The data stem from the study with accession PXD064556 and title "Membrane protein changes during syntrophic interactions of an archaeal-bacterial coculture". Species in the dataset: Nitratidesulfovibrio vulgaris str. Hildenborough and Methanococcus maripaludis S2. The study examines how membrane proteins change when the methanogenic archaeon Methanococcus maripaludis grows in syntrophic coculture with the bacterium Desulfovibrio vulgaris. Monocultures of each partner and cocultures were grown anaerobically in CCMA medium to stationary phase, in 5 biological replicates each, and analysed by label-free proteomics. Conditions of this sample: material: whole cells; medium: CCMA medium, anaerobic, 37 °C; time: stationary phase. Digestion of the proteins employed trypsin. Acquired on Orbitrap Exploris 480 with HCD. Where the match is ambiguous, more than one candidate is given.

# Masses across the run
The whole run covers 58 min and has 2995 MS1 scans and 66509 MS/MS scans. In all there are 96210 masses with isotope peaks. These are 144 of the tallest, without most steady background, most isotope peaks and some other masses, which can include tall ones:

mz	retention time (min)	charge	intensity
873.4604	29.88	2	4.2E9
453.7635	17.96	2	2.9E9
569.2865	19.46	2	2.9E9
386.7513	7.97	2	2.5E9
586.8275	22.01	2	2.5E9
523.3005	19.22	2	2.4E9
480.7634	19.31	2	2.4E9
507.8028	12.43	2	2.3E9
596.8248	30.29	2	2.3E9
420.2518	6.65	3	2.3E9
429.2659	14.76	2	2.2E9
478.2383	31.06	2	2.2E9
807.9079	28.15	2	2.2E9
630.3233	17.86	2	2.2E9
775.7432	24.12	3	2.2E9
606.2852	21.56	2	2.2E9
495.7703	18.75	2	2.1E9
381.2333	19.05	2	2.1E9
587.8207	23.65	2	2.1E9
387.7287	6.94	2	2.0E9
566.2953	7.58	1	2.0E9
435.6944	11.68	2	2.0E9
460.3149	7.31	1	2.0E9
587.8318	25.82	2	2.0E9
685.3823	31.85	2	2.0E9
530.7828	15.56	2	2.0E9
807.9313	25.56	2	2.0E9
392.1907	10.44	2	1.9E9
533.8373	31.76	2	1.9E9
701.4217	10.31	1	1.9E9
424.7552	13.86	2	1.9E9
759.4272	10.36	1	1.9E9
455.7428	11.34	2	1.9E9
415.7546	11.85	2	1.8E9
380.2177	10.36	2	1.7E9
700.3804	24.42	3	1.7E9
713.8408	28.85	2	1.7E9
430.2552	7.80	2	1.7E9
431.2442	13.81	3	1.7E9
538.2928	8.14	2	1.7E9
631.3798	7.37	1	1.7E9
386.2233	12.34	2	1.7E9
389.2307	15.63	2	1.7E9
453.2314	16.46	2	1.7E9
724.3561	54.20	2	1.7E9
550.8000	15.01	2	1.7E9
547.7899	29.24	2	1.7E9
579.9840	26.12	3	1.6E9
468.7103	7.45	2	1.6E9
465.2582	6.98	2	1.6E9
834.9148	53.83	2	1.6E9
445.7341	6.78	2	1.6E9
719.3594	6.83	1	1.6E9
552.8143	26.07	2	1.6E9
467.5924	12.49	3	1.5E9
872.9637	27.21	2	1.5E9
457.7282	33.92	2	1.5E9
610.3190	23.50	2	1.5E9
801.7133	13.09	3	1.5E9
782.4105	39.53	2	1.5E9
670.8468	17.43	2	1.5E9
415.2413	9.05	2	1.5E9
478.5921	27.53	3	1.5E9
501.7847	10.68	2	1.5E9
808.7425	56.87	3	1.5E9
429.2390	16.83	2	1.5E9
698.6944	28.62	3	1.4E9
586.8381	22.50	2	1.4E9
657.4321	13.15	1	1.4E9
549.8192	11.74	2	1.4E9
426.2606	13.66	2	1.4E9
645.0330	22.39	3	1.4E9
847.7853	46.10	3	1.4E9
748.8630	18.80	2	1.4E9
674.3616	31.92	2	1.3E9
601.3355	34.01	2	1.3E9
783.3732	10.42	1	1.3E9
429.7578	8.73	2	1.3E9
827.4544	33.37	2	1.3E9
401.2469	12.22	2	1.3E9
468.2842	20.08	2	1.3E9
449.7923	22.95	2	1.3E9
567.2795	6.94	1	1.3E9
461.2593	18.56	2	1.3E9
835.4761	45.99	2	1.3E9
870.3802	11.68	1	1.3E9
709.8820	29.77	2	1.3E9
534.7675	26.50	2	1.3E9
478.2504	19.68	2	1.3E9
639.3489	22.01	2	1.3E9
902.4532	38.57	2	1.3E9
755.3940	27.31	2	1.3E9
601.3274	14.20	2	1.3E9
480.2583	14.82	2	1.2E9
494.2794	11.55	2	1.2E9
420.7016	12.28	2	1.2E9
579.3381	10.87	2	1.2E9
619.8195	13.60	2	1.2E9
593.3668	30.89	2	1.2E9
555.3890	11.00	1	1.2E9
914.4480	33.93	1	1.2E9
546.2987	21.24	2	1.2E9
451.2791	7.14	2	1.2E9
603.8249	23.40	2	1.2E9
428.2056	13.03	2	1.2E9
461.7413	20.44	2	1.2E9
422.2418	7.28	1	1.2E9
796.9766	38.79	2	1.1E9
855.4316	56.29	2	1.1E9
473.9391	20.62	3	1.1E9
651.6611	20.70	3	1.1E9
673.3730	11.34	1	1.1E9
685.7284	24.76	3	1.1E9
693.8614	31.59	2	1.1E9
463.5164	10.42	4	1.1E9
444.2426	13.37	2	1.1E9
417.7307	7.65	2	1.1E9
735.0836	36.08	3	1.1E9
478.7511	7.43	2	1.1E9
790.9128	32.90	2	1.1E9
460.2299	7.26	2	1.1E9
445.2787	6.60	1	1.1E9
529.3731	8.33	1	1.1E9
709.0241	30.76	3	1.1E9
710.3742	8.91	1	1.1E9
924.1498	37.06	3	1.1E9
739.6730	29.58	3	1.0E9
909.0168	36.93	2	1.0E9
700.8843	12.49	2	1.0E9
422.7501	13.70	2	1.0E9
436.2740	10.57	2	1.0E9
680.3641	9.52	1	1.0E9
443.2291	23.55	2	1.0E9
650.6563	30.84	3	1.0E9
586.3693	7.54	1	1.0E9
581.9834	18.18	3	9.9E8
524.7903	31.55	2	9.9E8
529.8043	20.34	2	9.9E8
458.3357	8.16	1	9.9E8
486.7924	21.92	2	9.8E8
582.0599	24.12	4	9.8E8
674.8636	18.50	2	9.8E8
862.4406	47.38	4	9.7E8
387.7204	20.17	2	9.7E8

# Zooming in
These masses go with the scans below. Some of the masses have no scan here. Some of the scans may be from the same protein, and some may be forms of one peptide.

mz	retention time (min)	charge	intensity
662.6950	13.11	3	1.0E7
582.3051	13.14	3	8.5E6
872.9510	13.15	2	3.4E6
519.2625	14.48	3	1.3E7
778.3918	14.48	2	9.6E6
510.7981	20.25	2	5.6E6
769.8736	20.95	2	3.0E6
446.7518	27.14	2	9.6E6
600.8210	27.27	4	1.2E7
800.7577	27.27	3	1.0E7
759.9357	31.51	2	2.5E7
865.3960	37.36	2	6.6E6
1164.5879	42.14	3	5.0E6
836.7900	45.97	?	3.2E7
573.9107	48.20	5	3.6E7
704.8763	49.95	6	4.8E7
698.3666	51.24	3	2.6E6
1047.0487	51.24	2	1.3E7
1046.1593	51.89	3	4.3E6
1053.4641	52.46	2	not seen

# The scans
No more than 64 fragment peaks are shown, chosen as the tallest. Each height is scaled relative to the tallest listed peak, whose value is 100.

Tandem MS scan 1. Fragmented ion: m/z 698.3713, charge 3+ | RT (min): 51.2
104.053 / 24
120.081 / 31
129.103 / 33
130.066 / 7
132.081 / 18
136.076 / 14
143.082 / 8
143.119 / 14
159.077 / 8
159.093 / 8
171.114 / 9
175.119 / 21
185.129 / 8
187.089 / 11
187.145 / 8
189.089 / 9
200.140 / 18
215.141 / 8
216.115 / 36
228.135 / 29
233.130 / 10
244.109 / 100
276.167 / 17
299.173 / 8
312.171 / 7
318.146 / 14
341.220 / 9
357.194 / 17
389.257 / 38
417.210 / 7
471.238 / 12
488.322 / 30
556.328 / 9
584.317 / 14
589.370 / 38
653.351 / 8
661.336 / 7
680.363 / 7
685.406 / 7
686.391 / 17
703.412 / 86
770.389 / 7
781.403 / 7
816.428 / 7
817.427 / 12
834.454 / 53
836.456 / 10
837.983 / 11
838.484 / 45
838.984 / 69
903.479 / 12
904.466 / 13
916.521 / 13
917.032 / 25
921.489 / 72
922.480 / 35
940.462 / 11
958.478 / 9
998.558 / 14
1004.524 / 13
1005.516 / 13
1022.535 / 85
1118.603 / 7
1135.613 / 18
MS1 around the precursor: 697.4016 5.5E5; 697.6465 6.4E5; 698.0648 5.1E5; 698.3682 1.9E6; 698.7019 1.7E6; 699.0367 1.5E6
Annotated peaks: [(175.119, "y1"), (276.167, "y2"), (389.257, "y3"), (488.322, "y4"), (589.370, "y5"), (703.412, "y6"), (834.454, "y7"), (921.489, "y8"), (1022.535, "y9"), (1135.613, "y10"), (244.109, "b2"), (357.194, "b3"), (471.238, "b4"), (584.317, "b5"), (770.389, "b7"), (958.478, "b9"), (685.406, "y6-H2O"), (686.391, "y6-NH3"), (817.427, "y7-NH3"), (903.479, "y8-H2O"), (904.466, "y8-NH3"), (1004.524, "y9-H2O"), (1005.516, "y9-NH3"), (1118.603, "y10-NH3"), (653.351, "y12-H2O²⁺"), (940.462, "b9-H2O"), (216.115, "a2"), (556.328, "a5"), (185.129, "int LA"), (187.145, "int TL-CO"), (189.089, "int ST"), (200.140, "int LN-CO"), (215.141, "int TL"), (228.135, "int LN"), (299.173, "int NLA"), (341.220, "int LNL"), (104.053, "M immonium"), (159.093, "W immonium")]
Top hit: GWLNLADSTLTSMNTVLTR
Confidence: 0.90
From: Flagellar hook-associated protein FlgL, putative (DVU_0520, Q72EP9, Nitratidesulfovibrio vulgaris)

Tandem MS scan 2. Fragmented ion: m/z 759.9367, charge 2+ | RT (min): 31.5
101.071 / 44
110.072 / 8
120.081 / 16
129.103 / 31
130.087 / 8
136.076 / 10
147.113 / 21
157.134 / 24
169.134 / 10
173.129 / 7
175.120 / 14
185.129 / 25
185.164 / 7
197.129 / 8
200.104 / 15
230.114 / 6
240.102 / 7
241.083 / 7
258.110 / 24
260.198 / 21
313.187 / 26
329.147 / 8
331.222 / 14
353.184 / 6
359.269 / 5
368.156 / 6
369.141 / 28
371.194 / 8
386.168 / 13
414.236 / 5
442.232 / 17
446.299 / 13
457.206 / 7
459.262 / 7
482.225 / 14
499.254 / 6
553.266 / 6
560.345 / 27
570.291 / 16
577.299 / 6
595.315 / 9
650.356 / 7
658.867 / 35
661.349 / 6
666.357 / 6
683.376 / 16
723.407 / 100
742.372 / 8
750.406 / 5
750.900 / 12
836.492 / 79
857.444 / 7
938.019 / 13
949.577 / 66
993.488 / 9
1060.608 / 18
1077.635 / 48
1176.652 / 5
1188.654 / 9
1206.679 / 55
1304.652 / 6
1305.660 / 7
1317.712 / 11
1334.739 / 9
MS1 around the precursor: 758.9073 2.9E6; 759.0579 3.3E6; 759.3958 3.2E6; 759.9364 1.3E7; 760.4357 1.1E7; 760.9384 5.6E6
Annotated peaks: [(147.113, "y1"), (260.198, "y2"), (359.269, "y3"), (446.299, "y4"), (560.345, "y5"), (723.407, "y6"), (836.492, "y7"), (949.577, "y8"), (1077.635, "y9"), (1206.679, "y10"), (1334.739, "y11"), (185.129, "b2"), (313.187, "b3"), (442.232, "b4"), (570.291, "b5"), (683.376, "b6"), (129.103, "y1-H2O"), (130.087, "y1-NH3"), (1060.608, "y9-NH3"), (1317.712, "y11-NH3"), (658.867, "y11-H2O²⁺"), (553.266, "b5-NH3"), (157.134, "a2"), (414.236, "a4"), (200.104, "int AQ"), (230.114, "int QE-CO"), (258.110, "int QE"), (329.147, "int AQE"), (353.184, "int EQL-H2O"), (368.156, "int QEQ-H2O"), (371.194, "int EQL"), (386.168, "int QEQ"), (457.206, "int AQEQ"), (499.254, "int QEQL"), (101.071, "Q immonium"), (136.076, "Y immonium")]
Top hit: LAQEQLIYNSVLK
Confidence: 0.99
From: Flagellar hook-associated protein FlgL, putative (DVU_0520, Q72EP9, Nitratidesulfovibrio vulgaris)

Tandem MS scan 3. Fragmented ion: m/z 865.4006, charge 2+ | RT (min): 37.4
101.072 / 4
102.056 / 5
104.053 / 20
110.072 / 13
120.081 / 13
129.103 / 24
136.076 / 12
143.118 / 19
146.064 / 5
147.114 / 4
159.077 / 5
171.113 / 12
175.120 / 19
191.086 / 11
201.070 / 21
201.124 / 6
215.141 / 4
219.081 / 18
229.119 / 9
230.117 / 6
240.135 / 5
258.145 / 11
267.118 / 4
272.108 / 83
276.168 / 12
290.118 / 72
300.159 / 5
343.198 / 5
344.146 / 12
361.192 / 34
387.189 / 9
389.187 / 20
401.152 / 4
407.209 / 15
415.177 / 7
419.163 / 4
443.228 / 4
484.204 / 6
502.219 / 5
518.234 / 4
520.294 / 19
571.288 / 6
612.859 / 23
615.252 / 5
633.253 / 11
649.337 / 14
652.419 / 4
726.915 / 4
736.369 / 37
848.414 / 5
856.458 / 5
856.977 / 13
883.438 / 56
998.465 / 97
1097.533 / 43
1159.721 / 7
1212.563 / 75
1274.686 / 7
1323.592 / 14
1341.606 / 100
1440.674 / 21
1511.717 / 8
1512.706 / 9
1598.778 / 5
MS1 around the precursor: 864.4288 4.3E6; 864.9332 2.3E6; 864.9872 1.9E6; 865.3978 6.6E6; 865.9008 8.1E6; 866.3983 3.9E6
Annotated peaks: [(175.120, "y1"), (276.168, "y2"), (407.209, "y3"), (520.294, "y4"), (649.337, "y5"), (736.369, "y6"), (883.438, "y7"), (998.465, "y8"), (1097.533, "y9"), (1212.563, "y10"), (1341.606, "y11"), (1440.674, "y12"), (1511.717, "y13"), (219.081, "b2"), (290.118, "b3"), (389.187, "b4"), (518.234, "b5"), (633.253, "b6"), (1323.592, "b12"), (201.070, "b2-H2O"), (272.108, "b3-H2O"), (615.252, "b6-H2O"), (191.086, "a2"), (361.192, "a4"), (143.118, "int AV-CO"), (159.077, "int SA"), (171.113, "int AV"), (201.124, "int VE-CO"), (229.119, "int VE"), (240.135, "int SAV-H2O"), (258.145, "int SAV"), (300.159, "int AVE"), (344.146, "int VED"), (387.189, "int SAVE"), (102.056, "E immonium"), (104.053, "M immonium"), (120.081, "F immonium")]
Top hit: MSAVEDVDFSELMTR
Confidence: 0.99
From: Flagellar hook-associated protein FlgL, putative (DVU_0520, Q72EP9, Nitratidesulfovibrio vulgaris)

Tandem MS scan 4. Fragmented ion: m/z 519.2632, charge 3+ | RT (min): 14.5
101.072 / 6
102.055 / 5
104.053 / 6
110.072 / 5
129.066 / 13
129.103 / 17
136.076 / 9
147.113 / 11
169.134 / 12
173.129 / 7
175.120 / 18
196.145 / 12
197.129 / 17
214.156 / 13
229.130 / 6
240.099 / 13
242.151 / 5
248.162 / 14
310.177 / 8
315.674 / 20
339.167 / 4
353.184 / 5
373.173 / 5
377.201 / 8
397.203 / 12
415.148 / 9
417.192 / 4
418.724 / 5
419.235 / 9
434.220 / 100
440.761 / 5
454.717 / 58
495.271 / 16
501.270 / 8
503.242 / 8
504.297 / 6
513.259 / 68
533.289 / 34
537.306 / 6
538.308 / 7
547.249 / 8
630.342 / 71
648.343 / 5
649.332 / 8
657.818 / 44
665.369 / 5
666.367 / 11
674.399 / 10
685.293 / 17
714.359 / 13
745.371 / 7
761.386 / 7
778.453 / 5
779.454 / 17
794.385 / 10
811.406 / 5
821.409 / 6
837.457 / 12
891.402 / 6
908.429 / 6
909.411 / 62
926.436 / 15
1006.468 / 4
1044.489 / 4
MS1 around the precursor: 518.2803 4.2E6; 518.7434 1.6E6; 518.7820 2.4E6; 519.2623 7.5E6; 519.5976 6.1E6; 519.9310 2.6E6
Annotated peaks: [(175.120, "y1"), (377.201, "y3"), (434.220, "y4"), (533.289, "y5"), (630.342, "y6"), (315.674, "y6²⁺"), (745.371, "y7"), (1044.489, "y10"), (657.818, "y12²⁺"), (714.359, "y13²⁺"), (242.151, "b2"), (811.406, "b7"), (926.436, "b8"), (229.130, "y2-NH3"), (417.192, "y4-NH3"), (339.167, "b3-NH3"), (495.271, "b4-NH3"), (794.385, "b7-NH3"), (397.203, "b7-H2O²⁺"), (908.429, "b8-H2O"), (909.411, "b8-NH3"), (454.717, "b8-H2O²⁺"), (1006.468, "b9-NH3"), (503.242, "b9-H2O²⁺"), (101.072, "a1"), (214.156, "a2"), (513.259, "parent-H2O³⁺"), (169.134, "int PV-CO"), (197.129, "int PV"), (415.148, "int PSDD"), (104.053, "M immonium")]
Top hit: QINRPSDDPVGMAR
Confidence: 0.99
From: Flagellar hook-associated protein FlgL, putative (DVU_0520, Q72EP9, Nitratidesulfovibrio vulgaris)

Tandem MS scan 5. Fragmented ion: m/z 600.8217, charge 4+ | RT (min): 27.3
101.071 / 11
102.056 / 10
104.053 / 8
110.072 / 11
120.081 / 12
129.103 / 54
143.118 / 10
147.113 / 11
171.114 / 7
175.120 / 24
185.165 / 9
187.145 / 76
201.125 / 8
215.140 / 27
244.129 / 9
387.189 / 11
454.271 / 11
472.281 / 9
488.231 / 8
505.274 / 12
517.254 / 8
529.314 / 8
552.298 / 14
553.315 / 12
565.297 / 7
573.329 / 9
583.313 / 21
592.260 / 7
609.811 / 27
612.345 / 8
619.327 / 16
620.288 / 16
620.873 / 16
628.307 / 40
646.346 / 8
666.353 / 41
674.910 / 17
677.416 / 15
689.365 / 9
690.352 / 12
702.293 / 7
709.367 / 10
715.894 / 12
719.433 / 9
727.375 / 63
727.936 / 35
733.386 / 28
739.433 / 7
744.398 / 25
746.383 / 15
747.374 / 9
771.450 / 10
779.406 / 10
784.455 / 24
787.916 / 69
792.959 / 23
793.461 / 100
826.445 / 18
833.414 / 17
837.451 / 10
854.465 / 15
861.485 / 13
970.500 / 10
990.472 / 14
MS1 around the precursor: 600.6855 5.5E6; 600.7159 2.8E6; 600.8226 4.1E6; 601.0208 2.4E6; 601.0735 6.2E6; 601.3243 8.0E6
Annotated peaks: [(175.120, "y1"), (505.274, "y4"), (733.386, "y6"), (861.485, "y7"), (552.298, "y9²⁺"), (609.811, "y10²⁺"), (666.353, "y11²⁺"), (715.894, "y12²⁺"), (744.398, "y13²⁺"), (787.916, "y14²⁺"), (837.451, "y15²⁺"), (628.307, "b5"), (727.375, "b6"), (826.445, "b7"), (970.500, "b9"), (779.406, "y14-NH3²⁺"), (709.367, "b6-H2O"), (583.313, "b11-NH3²⁺"), (102.056, "a1"), (244.129, "int VSG"), (101.071, "Q immonium")]
Top hit: ENRLDVVSGVLDNQKLDQTTR
Confidence: 0.99
From: Flagellar hook-associated protein FlgL, putative (DVU_0520, Q72EP9, Nitratidesulfovibrio vulgaris)

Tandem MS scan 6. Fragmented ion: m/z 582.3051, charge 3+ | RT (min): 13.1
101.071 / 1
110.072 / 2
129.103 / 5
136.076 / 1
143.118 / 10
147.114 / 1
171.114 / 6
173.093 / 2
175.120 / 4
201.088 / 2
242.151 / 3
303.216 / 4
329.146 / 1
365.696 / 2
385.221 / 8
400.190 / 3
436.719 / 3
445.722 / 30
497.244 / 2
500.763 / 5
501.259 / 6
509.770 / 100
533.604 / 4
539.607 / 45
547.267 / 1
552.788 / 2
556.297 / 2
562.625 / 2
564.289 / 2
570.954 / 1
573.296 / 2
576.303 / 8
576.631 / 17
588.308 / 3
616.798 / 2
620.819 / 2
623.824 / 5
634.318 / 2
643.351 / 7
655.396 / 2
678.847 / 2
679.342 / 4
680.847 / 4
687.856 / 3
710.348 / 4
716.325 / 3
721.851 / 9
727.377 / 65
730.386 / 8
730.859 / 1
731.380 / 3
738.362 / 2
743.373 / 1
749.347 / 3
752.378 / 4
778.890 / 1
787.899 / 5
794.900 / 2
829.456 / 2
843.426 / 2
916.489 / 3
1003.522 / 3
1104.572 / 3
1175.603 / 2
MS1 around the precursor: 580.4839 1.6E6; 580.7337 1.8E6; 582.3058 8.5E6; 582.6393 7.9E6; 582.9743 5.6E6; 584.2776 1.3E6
Annotated peaks: [(147.114, "y1"), (303.216, "y2"), (643.351, "y5"), (730.386, "y6"), (365.696, "y6²⁺"), (829.456, "y7"), (916.489, "y8"), (1003.522, "y9"), (1104.572, "y10"), (552.788, "y10²⁺"), (1175.603, "y11"), (588.308, "y11²⁺"), (623.824, "y12²⁺"), (687.856, "y13²⁺"), (752.378, "y14²⁺"), (787.899, "y15²⁺"), (171.114, "b2"), (242.151, "b3"), (129.103, "y1-H2O"), (678.847, "y13-H2O²⁺"), (679.342, "y13-NH3²⁺"), (743.373, "y14-H2O²⁺"), (778.890, "y15-H2O²⁺"), (143.118, "a2"), (576.303, "parent-H2O³⁺"), (576.631, "parent-NH3³⁺"), (329.146, "int AEQ"), (101.071, "Q immonium")]
Top hit: GLAEQAATSSVSPENRK
Confidence: 0.99
From: Flagellar hook-associated protein FlgL, putative (DVU_0520, Q72EP9, Nitratidesulfovibrio vulgaris)

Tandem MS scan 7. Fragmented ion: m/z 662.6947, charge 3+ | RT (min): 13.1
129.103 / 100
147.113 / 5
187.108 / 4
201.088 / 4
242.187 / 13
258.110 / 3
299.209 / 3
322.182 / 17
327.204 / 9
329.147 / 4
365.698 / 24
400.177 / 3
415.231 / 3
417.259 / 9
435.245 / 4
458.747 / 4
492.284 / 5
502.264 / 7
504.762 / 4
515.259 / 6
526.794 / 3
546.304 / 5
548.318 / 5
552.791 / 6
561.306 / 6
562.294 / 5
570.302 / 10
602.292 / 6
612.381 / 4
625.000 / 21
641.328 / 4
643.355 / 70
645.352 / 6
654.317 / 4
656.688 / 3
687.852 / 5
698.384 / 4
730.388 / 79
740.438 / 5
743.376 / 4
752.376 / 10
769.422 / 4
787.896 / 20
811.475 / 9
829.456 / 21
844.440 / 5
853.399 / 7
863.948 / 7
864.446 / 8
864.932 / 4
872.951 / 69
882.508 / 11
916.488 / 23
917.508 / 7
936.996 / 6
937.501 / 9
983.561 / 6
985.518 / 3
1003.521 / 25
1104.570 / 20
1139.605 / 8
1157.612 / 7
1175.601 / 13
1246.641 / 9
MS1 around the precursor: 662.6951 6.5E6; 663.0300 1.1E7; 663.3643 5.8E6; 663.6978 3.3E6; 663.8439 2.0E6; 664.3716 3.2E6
Compared with scan 6, the neutral mass is about 241.17 Da heavier. Recurring here: that scan's y8, y9, y10, y10²⁺, y11, y13²⁺, y14²⁺ and y15²⁺.
Annotated peaks: [(147.113, "y1"), (417.259, "y3"), (546.304, "y4"), (643.355, "y5"), (322.182, "y5²⁺"), (730.388, "y6"), (365.698, "y6²⁺"), (829.456, "y7"), (415.231, "y7²⁺"), (916.488, "y8"), (458.747, "y8²⁺"), (1003.521, "y9"), (502.264, "y9²⁺"), (1104.570, "y10"), (552.791, "y10²⁺"), (1175.601, "y11"), (1246.641, "y12"), (687.852, "y13²⁺"), (752.376, "y14²⁺"), (787.896, "y15²⁺"), (844.440, "y16²⁺"), (872.951, "y17²⁺"), (936.996, "y18²⁺"), (625.000, "y18³⁺"), (242.187, "b2"), (299.209, "b3"), (612.381, "b6"), (740.438, "b7"), (811.475, "b8"), (882.508, "b9"), (983.561, "b10"), (492.284, "b10²⁺"), (1157.612, "b12"), (129.103, "y1-H2O"), (985.518, "y9-H2O"), (743.376, "y14-H2O²⁺"), (863.948, "y17-H2O²⁺"), (526.794, "b11-H2O²⁺"), (1139.605, "b12-H2O"), (656.688, "parent-H2O³⁺"), (187.108, "int SV"), (201.088, "int AE"), (258.110, "int EQ"), (329.147, "int AEQ"), (864.446, "y17-H2O²⁺+i"), (937.501, "y18²⁺+i")]
Top hit: IKGLAEQAATSSVSPENRK
Confidence: 0.99
From: Flagellar hook-associated protein FlgL, putative (DVU_0520, Q72EP9, Nitratidesulfovibrio vulgaris)

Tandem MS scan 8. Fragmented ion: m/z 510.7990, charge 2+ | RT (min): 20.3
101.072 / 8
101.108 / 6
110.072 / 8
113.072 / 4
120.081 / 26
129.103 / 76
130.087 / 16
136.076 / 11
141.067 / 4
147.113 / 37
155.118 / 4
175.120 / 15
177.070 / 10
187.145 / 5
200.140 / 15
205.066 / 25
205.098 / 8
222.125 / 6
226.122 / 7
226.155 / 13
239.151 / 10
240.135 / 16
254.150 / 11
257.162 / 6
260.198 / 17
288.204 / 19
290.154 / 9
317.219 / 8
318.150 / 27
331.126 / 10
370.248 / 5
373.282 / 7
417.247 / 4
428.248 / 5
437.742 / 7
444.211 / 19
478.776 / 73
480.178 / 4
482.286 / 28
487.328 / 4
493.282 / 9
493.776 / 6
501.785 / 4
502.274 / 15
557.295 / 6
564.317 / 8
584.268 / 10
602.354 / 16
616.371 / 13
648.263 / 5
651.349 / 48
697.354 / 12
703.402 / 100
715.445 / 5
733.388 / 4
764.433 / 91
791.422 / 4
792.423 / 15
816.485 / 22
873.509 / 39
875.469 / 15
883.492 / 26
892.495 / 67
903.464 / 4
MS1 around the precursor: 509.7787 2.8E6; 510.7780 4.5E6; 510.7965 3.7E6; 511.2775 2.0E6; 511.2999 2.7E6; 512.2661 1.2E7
Annotated peaks: [(175.120, "y1"), (288.204, "y2"), (417.247, "y3"), (564.317, "y4"), (651.349, "y5"), (764.433, "y6"), (892.495, "y7"), (257.162, "b2"), (370.248, "b3"), (733.388, "b6"), (875.469, "y7-NH3"), (437.742, "y7-H2O²⁺"), (239.151, "b2-H2O"), (240.135, "b2-NH3"), (101.108, "a1"), (101.072, "Q immonium"), (120.081, "F immonium")]
Top hit: KQISFELR
Confidence: 0.99
From: Flagellar hook-associated protein FlgL, putative (DVU_0520, Q72EP9, Nitratidesulfovibrio vulgaris)
Looks chimeric with: M[+15.9949]GISNELIK, 2+, precursor 510.78. Ions: y1 147.113, b2 205.066, y2 260.198, b3 318.150, y3 373.282, y5 616.371, y6 703.402, y7 816.485, y8 873.509

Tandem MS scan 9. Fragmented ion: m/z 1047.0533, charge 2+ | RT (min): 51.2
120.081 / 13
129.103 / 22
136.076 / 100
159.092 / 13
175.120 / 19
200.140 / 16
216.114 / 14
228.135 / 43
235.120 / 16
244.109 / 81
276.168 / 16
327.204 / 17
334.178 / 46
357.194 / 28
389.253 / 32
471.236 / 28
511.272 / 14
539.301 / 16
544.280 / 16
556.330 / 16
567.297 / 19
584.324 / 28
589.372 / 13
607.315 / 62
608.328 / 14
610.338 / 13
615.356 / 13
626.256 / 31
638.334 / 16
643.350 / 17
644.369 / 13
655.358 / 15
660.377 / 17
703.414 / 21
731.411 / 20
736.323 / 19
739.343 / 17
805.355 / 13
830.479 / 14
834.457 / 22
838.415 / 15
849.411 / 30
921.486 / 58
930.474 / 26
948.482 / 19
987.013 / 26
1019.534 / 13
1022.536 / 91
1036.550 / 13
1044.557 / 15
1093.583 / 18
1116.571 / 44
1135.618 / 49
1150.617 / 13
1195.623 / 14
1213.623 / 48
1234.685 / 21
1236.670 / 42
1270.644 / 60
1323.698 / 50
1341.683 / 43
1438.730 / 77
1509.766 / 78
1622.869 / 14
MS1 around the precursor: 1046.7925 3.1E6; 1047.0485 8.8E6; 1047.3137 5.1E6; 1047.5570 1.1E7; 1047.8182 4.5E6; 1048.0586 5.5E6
Same neutral mass as scan 1, in a different charge state and at about the same time. The peaks in common include that scan's y2, y3, y5, y6, y7, y8, y9 and y10.
Annotated peaks: [(175.120, "y1"), (276.168, "y2"), (389.253, "y3"), (589.372, "y5"), (703.414, "y6"), (834.457, "y7"), (921.486, "y8"), (1022.536, "y9"), (1135.618, "y10"), (1236.670, "y11"), (1323.698, "y12"), (1438.730, "y13"), (1509.766, "y14"), (244.109, "b2"), (357.194, "b3"), (471.236, "b4"), (584.324, "b5"), (655.358, "b6"), (567.297, "b5-NH3"), (638.334, "b6-NH3"), (216.114, "a2"), (556.330, "a5"), (200.140, "int LN-CO"), (228.135, "int LN"), (159.092, "W immonium")]
Top hit: GWLNLADSTLTSMNTVLTR
Confidence: 0.90
From: Flagellar hook-associated protein FlgL, putative (DVU_0520, Q72EP9, Nitratidesulfovibrio vulgaris)
Looks chimeric with: IGYLNVLPIYHPLETGIIPHEFDIVAGPPAVLNNMMAR, 4+, precursor 1047.07. Ions: b3 334.178, b6 660.377, y6 736.323, y7 849.411, y8 948.482, y10 1116.571, y11 1213.623, y12 1270.644, y13 1341.683

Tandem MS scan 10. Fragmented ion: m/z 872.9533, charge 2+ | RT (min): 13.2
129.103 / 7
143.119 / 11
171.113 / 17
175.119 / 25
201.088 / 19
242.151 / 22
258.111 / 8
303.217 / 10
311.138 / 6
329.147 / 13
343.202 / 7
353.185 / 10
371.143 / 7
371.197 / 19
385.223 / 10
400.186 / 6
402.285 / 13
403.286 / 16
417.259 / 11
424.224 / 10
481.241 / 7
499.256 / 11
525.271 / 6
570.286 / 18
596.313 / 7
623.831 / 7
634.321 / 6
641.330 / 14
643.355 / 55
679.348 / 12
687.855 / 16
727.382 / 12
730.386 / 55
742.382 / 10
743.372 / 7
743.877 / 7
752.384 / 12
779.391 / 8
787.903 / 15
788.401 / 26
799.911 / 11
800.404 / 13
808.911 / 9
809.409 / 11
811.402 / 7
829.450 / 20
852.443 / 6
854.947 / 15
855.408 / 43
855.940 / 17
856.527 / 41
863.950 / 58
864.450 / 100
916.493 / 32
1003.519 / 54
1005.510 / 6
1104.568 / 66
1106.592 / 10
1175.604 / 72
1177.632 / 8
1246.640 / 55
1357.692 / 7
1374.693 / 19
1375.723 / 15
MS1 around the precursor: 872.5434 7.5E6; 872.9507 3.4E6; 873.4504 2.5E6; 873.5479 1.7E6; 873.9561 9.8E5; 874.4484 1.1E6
The same neutral mass as scan 6, at another charge and at about the same time. Shared peaks include scan 6's y8, y9, y10, y11, y12²⁺, y13²⁺, y14²⁺ and y15²⁺.
Annotated peaks: [(303.217, "y2"), (417.259, "y3"), (643.355, "y5"), (730.386, "y6"), (829.450, "y7"), (916.493, "y8"), (1003.519, "y9"), (1104.568, "y10"), (1175.604, "y11"), (1246.640, "y12"), (623.831, "y12²⁺"), (1374.693, "y13"), (687.855, "y13²⁺"), (752.384, "y14²⁺"), (787.903, "y15²⁺"), (171.113, "b2"), (242.151, "b3"), (371.197, "b4"), (499.256, "b5"), (570.286, "b6"), (641.330, "b7"), (742.382, "b8"), (129.103, "y1-H2O"), (1357.692, "y13-NH3"), (679.348, "y13-NH3²⁺"), (743.372, "y14-H2O²⁺"), (779.391, "y15-NH3²⁺"), (353.185, "b4-H2O"), (481.241, "b5-H2O"), (811.402, "b9-H2O"), (143.119, "a2"), (863.950, "parent-H2O²⁺"), (201.088, "int AE"), (258.111, "int EQ"), (311.138, "int AEQ-H2O"), (329.147, "int AEQ"), (400.186, "int AEQA"), (743.877, "y14-H2O²⁺+i"), (788.401, "y15²⁺+i"), (864.450, "parent-H2O²⁺+i")]
Top hit: GLAEQAATSSVSPENRK
Confidence: 0.99
From: Flagellar hook-associated protein FlgL, putative (DVU_0520, Q72EP9, Nitratidesulfovibrio vulgaris)

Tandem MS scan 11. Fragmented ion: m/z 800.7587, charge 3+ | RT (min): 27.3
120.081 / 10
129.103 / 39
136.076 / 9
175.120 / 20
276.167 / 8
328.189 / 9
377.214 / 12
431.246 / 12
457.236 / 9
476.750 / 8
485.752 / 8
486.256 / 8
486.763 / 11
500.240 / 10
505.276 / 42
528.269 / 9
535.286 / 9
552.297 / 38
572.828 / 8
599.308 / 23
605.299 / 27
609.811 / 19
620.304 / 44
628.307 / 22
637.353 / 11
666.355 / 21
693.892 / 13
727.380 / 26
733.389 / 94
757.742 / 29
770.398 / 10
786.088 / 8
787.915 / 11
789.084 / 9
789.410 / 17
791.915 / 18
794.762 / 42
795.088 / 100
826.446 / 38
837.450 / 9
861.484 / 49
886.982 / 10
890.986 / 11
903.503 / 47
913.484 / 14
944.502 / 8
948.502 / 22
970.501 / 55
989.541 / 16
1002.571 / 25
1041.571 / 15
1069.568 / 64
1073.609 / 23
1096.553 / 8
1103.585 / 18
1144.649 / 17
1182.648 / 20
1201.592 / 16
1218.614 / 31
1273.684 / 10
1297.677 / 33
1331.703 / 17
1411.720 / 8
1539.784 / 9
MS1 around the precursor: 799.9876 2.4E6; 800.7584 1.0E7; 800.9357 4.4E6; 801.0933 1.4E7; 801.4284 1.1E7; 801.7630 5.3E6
Same neutral mass as scan 5, in a different charge state and at about the same time. Recurring here: scan 5's y4, y6, y7, y9²⁺, y10²⁺, y11²⁺, y14²⁺ and y15²⁺.
Annotated peaks: [(175.120, "y1"), (276.167, "y2"), (377.214, "y3"), (505.276, "y4"), (620.304, "y5"), (733.389, "y6"), (861.484, "y7"), (431.246, "y7²⁺"), (989.541, "y8"), (1103.585, "y9"), (552.297, "y9²⁺"), (1218.614, "y10"), (609.811, "y10²⁺"), (1331.703, "y11"), (666.355, "y11²⁺"), (787.915, "y14²⁺"), (837.450, "y15²⁺"), (886.982, "y16²⁺"), (944.502, "y17²⁺"), (757.742, "y20³⁺"), (628.307, "b5"), (727.380, "b6"), (826.446, "b7"), (913.484, "b8"), (970.501, "b9"), (485.752, "b9²⁺"), (1069.568, "b10"), (535.286, "b10²⁺"), (1182.648, "b11"), (1297.677, "b12"), (1411.720, "b13"), (1539.784, "b14"), (770.398, "b14²⁺"), (890.986, "b16²⁺"), (948.502, "b17²⁺"), (486.763, "y8-NH3²⁺"), (1201.592, "y10-NH3"), (476.750, "b9-H2O²⁺"), (1041.571, "a10"), (794.762, "parent-H2O³⁺"), (795.088, "parent-NH3³⁺"), (328.189, "int LDV"), (486.256, "b9²⁺+i")]
Top hit: ENRLDVVSGVLDNQKLDQTTR
Confidence: 0.99
From: Flagellar hook-associated protein FlgL, putative (DVU_0520, Q72EP9, Nitratidesulfovibrio vulgaris)

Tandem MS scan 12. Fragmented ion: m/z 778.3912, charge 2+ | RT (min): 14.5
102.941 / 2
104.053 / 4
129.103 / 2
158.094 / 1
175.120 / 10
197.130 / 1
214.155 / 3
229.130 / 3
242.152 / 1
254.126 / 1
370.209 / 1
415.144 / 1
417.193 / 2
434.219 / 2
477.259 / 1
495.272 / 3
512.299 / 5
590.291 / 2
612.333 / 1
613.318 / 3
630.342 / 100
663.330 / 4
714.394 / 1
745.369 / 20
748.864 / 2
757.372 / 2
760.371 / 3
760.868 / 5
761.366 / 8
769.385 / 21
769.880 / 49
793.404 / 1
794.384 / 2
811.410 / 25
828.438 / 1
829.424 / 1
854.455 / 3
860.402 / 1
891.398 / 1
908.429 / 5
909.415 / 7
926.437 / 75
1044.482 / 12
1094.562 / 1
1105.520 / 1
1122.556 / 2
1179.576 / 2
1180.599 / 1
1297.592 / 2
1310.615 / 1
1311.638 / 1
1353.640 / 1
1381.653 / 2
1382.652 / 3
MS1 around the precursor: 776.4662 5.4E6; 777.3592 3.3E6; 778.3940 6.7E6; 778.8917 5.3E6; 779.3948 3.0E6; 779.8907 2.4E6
The same neutral mass as scan 4, at another charge and at about the same time. The peaks in common include that scan's b2, b7, b8, y1, y4, y6, y7 and y10.
Annotated peaks: [(175.120, "y1"), (434.219, "y4"), (630.342, "y6"), (745.369, "y7"), (860.402, "y8"), (1044.482, "y10"), (242.152, "b2"), (512.299, "b4"), (811.410, "b7"), (926.437, "b8"), (1122.556, "b10"), (1179.576, "b11"), (590.291, "b11²⁺"), (1310.615, "b12"), (1381.653, "b13"), (158.094, "y1-NH3"), (229.130, "y2-NH3"), (417.193, "y4-NH3"), (613.318, "y6-NH3"), (1297.592, "y12-NH3"), (495.272, "b4-NH3"), (793.404, "b7-H2O"), (794.384, "b7-NH3"), (908.429, "b8-H2O"), (909.415, "b8-NH3"), (214.155, "a2"), (1094.562, "a10"), (769.385, "parent-H2O²⁺"), (769.880, "parent-NH3²⁺"), (197.130, "int PV"), (415.144, "int PSDD"), (104.053, "M immonium"), (1382.652, "b13+i")]
Top hit: QINRPSDDPVGMAR
Confidence: 0.99
From: Flagellar hook-associated protein FlgL, putative (DVU_0520, Q72EP9, Nitratidesulfovibrio vulgaris)

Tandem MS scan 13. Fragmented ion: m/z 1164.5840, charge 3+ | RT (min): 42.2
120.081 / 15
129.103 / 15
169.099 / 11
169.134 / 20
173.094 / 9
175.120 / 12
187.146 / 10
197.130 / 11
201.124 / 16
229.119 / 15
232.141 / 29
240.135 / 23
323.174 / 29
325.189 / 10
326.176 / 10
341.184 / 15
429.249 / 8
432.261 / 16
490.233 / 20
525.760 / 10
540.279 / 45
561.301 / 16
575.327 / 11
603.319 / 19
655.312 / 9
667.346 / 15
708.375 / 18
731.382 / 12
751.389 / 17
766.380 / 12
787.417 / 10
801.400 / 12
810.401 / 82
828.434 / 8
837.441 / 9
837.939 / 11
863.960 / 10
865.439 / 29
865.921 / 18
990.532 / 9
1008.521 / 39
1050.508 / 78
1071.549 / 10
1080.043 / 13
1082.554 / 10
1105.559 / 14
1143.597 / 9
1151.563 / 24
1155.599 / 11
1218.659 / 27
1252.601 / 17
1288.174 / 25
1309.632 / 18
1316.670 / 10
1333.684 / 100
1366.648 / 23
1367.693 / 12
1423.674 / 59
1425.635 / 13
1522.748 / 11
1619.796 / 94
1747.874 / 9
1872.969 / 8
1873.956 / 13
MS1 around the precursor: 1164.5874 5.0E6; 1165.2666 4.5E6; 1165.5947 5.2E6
Annotated peaks: [(175.120, "y1"), (232.141, "y2"), (432.261, "y4"), (561.301, "y5"), (708.375, "y6"), (1050.508, "y9"), (525.760, "y9²⁺"), (1151.563, "y10"), (1252.601, "y11"), (1309.632, "y12"), (655.312, "y12²⁺"), (1366.648, "y13"), (1423.674, "y14"), (1522.748, "y15"), (1619.796, "y16"), (810.401, "y16²⁺"), (1747.874, "y17"), (1080.043, "y22²⁺"), (229.119, "b2"), (490.233, "b5"), (603.319, "b6"), (766.380, "b7"), (1008.521, "b9"), (1105.559, "b10"), (1218.659, "b11"), (1333.684, "b12"), (667.346, "b12²⁺"), (751.389, "b14²⁺"), (837.441, "b16²⁺"), (1872.969, "b18"), (801.400, "y16-H2O²⁺"), (865.439, "y17-H2O²⁺"), (865.921, "y17-NH3²⁺"), (1316.670, "b12-NH3"), (828.434, "b16-H2O²⁺"), (863.960, "b17-H2O²⁺"), (201.124, "a2"), (169.099, "int PA"), (169.134, "int PV-CO"), (173.094, "int AT"), (197.130, "int PV"), (240.135, "int PAA"), (325.189, "int NPL"), (341.184, "int PAAT"), (540.279, "int PAATAQ"), (120.081, "F immonium"), (837.939, "b16²⁺+i"), (1873.956, "b18+i")]
Top hit: DIFGGIYKNPLDPAATAQPVGGGTTPNMFETVGR
Confidence: 0.99
From: Flagellar hook-associated protein FlgL, putative (DVU_0520, Q72EP9, Nitratidesulfovibrio vulgaris)

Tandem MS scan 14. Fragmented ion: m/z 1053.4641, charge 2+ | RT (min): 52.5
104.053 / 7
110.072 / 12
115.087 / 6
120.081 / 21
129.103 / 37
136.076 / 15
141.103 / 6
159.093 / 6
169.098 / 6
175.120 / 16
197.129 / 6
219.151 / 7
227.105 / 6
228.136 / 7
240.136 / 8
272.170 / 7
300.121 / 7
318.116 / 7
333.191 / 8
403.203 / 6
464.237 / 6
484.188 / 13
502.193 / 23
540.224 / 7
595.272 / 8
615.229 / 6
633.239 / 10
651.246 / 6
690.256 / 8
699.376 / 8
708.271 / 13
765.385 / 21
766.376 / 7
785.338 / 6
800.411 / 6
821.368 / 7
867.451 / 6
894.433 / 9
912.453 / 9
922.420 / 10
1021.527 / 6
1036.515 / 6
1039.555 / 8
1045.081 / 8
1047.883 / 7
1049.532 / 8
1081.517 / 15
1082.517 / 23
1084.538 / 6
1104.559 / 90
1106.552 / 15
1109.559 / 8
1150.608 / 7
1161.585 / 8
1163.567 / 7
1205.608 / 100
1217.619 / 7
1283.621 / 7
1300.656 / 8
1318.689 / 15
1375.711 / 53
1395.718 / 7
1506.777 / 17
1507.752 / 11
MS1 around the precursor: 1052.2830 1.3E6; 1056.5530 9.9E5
Annotated peaks: none made
Top hit: no peptide assigned

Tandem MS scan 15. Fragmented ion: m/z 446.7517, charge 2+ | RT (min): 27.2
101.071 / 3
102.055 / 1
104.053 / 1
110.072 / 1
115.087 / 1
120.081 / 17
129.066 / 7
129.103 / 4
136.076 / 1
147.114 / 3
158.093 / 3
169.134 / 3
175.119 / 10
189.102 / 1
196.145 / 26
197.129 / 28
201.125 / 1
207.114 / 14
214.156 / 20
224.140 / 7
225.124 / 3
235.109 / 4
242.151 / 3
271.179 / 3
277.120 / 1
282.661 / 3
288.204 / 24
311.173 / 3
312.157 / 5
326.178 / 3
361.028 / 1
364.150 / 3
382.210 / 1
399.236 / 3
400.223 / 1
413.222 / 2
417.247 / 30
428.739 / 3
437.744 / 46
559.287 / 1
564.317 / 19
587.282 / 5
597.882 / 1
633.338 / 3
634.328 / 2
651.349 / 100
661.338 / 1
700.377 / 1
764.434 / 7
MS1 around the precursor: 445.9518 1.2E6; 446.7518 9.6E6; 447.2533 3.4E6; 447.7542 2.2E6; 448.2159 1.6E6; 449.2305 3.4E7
Relative to scan 8, this peptide measures about 128.09 Da lighter. The peaks in common include scan 8's y1, y2, y3, y4, y5 and y6. Moved by the same mass: scan 8's b3 to 242.151 (b2 here).
Annotated peaks: [(175.119, "y1"), (288.204, "y2"), (417.247, "y3"), (564.317, "y4"), (282.661, "y4²⁺"), (651.349, "y5"), (326.178, "y5²⁺"), (764.434, "y6"), (242.151, "b2"), (158.093, "y1-NH3"), (271.179, "y2-NH3"), (399.236, "y3-H2O"), (400.223, "y3-NH3"), (633.338, "y5-H2O"), (634.328, "y5-NH3"), (224.140, "b2-H2O"), (225.124, "b2-NH3"), (311.173, "b3-H2O"), (312.157, "b3-NH3"), (587.282, "b5-H2O"), (101.071, "a1"), (214.156, "a2"), (437.744, "parent-H2O²⁺"), (201.125, "int IS"), (207.114, "int SF-CO"), (235.109, "int SF"), (277.120, "int FE"), (364.150, "int SFE"), (102.055, "E immonium"), (120.081, "F immonium")]
Top hit: QISFELR
Confidence: 0.99
From: Flagellar hook-associated protein FlgL, putative (DVU_0520, Q72EP9, Nitratidesulfovibrio vulgaris)

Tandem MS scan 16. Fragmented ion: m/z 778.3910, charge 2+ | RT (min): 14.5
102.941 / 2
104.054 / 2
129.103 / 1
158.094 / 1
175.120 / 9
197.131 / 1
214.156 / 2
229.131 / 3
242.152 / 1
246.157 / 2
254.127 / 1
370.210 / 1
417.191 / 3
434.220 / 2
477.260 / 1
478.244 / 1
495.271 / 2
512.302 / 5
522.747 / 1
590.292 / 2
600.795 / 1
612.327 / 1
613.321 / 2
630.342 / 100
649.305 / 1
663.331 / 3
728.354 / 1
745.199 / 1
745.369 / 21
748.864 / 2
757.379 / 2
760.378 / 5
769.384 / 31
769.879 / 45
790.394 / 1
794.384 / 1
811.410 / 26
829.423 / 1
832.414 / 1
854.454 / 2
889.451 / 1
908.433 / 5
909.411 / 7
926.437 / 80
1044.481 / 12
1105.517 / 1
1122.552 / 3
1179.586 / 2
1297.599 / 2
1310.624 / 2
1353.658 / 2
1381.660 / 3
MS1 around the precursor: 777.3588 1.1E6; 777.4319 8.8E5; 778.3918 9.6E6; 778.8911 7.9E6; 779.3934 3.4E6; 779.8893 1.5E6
Same neutral mass as scan 4, in a different charge state and at about the same time. Shared peaks include scan 4's b2, b7, b8, y1, y4, y6, y7 and y10.
Annotated peaks: [(175.120, "y1"), (246.157, "y2"), (434.220, "y4"), (630.342, "y6"), (745.369, "y7"), (1044.481, "y10"), (522.747, "y10²⁺"), (600.795, "y11²⁺"), (242.152, "b2"), (512.302, "b4"), (811.410, "b7"), (926.437, "b8"), (1122.552, "b10"), (1179.586, "b11"), (590.292, "b11²⁺"), (1310.624, "b12"), (1381.660, "b13"), (158.094, "y1-NH3"), (229.131, "y2-NH3"), (417.191, "y4-NH3"), (613.321, "y6-NH3"), (1297.599, "y12-NH3"), (649.305, "y12-NH3²⁺"), (495.271, "b4-NH3"), (794.384, "b7-NH3"), (908.433, "b8-H2O"), (909.411, "b8-NH3"), (214.156, "a2"), (1353.658, "a13"), (769.384, "parent-H2O²⁺"), (769.879, "parent-NH3²⁺"), (197.131, "int PV"), (104.054, "M immonium")]
Top hit: QINRPSDDPVGMAR
Confidence: 0.99
From: Flagellar hook-associated protein FlgL, putative (DVU_0520, Q72EP9, Nitratidesulfovibrio vulgaris)

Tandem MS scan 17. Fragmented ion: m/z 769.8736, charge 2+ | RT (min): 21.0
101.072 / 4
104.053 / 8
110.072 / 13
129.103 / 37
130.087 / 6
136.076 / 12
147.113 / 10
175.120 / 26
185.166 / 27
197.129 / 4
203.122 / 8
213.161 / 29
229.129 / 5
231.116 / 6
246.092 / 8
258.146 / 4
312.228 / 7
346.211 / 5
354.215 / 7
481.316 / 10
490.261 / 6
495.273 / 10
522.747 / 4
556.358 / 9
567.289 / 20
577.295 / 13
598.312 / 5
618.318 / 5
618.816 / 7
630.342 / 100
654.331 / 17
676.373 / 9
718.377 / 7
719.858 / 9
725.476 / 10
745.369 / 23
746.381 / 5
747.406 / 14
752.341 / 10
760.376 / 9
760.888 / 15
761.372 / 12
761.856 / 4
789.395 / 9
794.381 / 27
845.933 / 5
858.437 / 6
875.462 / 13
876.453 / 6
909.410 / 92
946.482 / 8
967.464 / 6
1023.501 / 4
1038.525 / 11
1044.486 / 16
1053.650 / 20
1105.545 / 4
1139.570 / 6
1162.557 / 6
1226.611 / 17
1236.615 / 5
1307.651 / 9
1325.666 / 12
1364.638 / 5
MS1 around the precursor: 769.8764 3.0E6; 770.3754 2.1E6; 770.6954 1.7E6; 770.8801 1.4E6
Relative to scan 16, the neutral mass is about 17.03 Da lighter. Recurring here: scan 16's y1, y6, y7, y10 and y10²⁺. Moved by the same mass: that scan's b4 to 495.273, b7 to 794.381, b8 to 909.410, b11 to 1162.557, b13 to 1364.638.
Annotated peaks: [(175.120, "y1"), (630.342, "y6"), (745.369, "y7"), (1044.486, "y10"), (522.747, "y10²⁺"), (495.273, "b4"), (794.381, "b7"), (909.410, "b8"), (1105.545, "b10"), (1162.557, "b11"), (1364.638, "b13"), (229.129, "y2-NH3"), (197.129, "a2"), (761.372, "parent-NH3²⁺"), (101.072, "Q immonium"), (104.053, "M immonium")]
Top hit: [-17.0265]-QINRPSDDPVGMAR
Confidence: 0.90
From: Flagellar hook-associated protein FlgL, putative (DVU_0520, Q72EP9, Nitratidesulfovibrio vulgaris)

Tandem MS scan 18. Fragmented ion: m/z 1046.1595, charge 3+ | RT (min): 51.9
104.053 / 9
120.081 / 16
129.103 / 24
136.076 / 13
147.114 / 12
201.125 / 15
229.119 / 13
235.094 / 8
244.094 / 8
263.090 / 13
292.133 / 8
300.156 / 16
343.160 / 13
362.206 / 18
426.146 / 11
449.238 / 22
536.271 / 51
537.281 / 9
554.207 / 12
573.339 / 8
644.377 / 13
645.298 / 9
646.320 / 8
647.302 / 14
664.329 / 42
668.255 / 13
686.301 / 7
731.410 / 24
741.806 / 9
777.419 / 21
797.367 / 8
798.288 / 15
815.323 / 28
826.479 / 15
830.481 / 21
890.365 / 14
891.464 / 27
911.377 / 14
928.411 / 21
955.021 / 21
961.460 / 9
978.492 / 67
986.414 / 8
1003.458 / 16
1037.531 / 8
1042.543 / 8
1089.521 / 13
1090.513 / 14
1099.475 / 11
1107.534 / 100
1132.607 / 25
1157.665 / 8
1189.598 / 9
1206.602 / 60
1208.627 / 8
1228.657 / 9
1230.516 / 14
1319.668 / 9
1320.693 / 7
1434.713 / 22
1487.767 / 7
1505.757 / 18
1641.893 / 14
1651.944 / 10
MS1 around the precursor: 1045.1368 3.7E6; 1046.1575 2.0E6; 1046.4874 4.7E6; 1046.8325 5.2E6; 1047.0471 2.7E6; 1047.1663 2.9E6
Annotated peaks: [(147.114, "y1"), (362.206, "y3"), (449.238, "y4"), (536.271, "y5"), (664.329, "y6"), (777.419, "y7"), (891.464, "y8"), (978.492, "y9"), (1107.534, "y10"), (1206.602, "y11"), (1434.713, "y13"), (1505.757, "y14"), (263.090, "b2"), (668.255, "b5"), (815.323, "b6"), (928.411, "b7"), (1099.475, "b9"), (1230.516, "b10"), (129.103, "y1-H2O"), (646.320, "y6-H2O"), (647.302, "y6-NH3"), (961.460, "y9-NH3"), (1089.521, "y10-H2O"), (1090.513, "y10-NH3"), (911.377, "b7-NH3"), (235.094, "a2"), (201.125, "int SL"), (229.119, "int DL"), (292.133, "int YQ"), (300.156, "int LAD"), (104.053, "M immonium"), (120.081, "F immonium"), (136.076, "Y immonium")]
Top hit: MMYQNFLGNMNSSLADLVESNIQSSSQK
Confidence: 0.99
From: Flagellar hook-associated protein FlgL, putative (DVU_0520, Q72EP9, Nitratidesulfovibrio vulgaris)

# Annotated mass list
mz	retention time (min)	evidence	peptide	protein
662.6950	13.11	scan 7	IKGLAEQAATSSVSPENRK	Flagellar hook-associated protein FlgL, putative (Q72EP9)
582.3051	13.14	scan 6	GLAEQAATSSVSPENRK	Flagellar hook-associated protein FlgL, putative (Q72EP9)
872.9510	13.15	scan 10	GLAEQAATSSVSPENRK	Flagellar hook-associated protein FlgL, putative (Q72EP9)
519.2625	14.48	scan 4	QINRPSDDPVGMAR	Flagellar hook-associated protein FlgL, putative (Q72EP9)
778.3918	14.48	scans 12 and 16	QINRPSDDPVGMAR	Flagellar hook-associated protein FlgL, putative (Q72EP9)
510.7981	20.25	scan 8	KQISFELR	Flagellar hook-associated protein FlgL, putative (Q72EP9)
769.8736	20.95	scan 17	[-17.0265]-QINRPSDDPVGMAR	Flagellar hook-associated protein FlgL, putative (Q72EP9)
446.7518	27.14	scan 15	QISFELR	Flagellar hook-associated protein FlgL, putative (Q72EP9)
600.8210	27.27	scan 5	ENRLDVVSGVLDNQKLDQTTR	Flagellar hook-associated protein FlgL, putative (Q72EP9)
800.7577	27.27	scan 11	ENRLDVVSGVLDNQKLDQTTR	Flagellar hook-associated protein FlgL, putative (Q72EP9)
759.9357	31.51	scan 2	LAQEQLIYNSVLK	Flagellar hook-associated protein FlgL, putative (Q72EP9)
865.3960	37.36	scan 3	MSAVEDVDFSELMTR	Flagellar hook-associated protein FlgL, putative (Q72EP9)
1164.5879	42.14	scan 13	DIFGGIYKNPLDPAATAQPVGGGTTPNMFETVGR	Flagellar hook-associated protein FlgL, putative (Q72EP9)
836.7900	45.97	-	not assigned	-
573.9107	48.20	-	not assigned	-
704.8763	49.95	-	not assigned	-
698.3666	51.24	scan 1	GWLNLADSTLTSMNTVLTR	Flagellar hook-associated protein FlgL, putative (Q72EP9)
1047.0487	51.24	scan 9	GWLNLADSTLTSMNTVLTR	Flagellar hook-associated protein FlgL, putative (Q72EP9)
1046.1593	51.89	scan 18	MMYQNFLGNMNSSLADLVESNIQSSSQK	Flagellar hook-associated protein FlgL, putative (Q72EP9)
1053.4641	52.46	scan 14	not assigned	-

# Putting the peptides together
- Scans 1, 2, 3, 4, 5, 6, 7, 8, 9, 10, 11, 12, 13, 15, 16, 17 and 18: 11 peptides of Flagellar hook-associated protein FlgL, putative (DVU_0520, Q72EP9, Nitratidesulfovibrio vulgaris). These scans cover residues 7-48, 71-115, 390-423 and 461-509 of its 523 residues.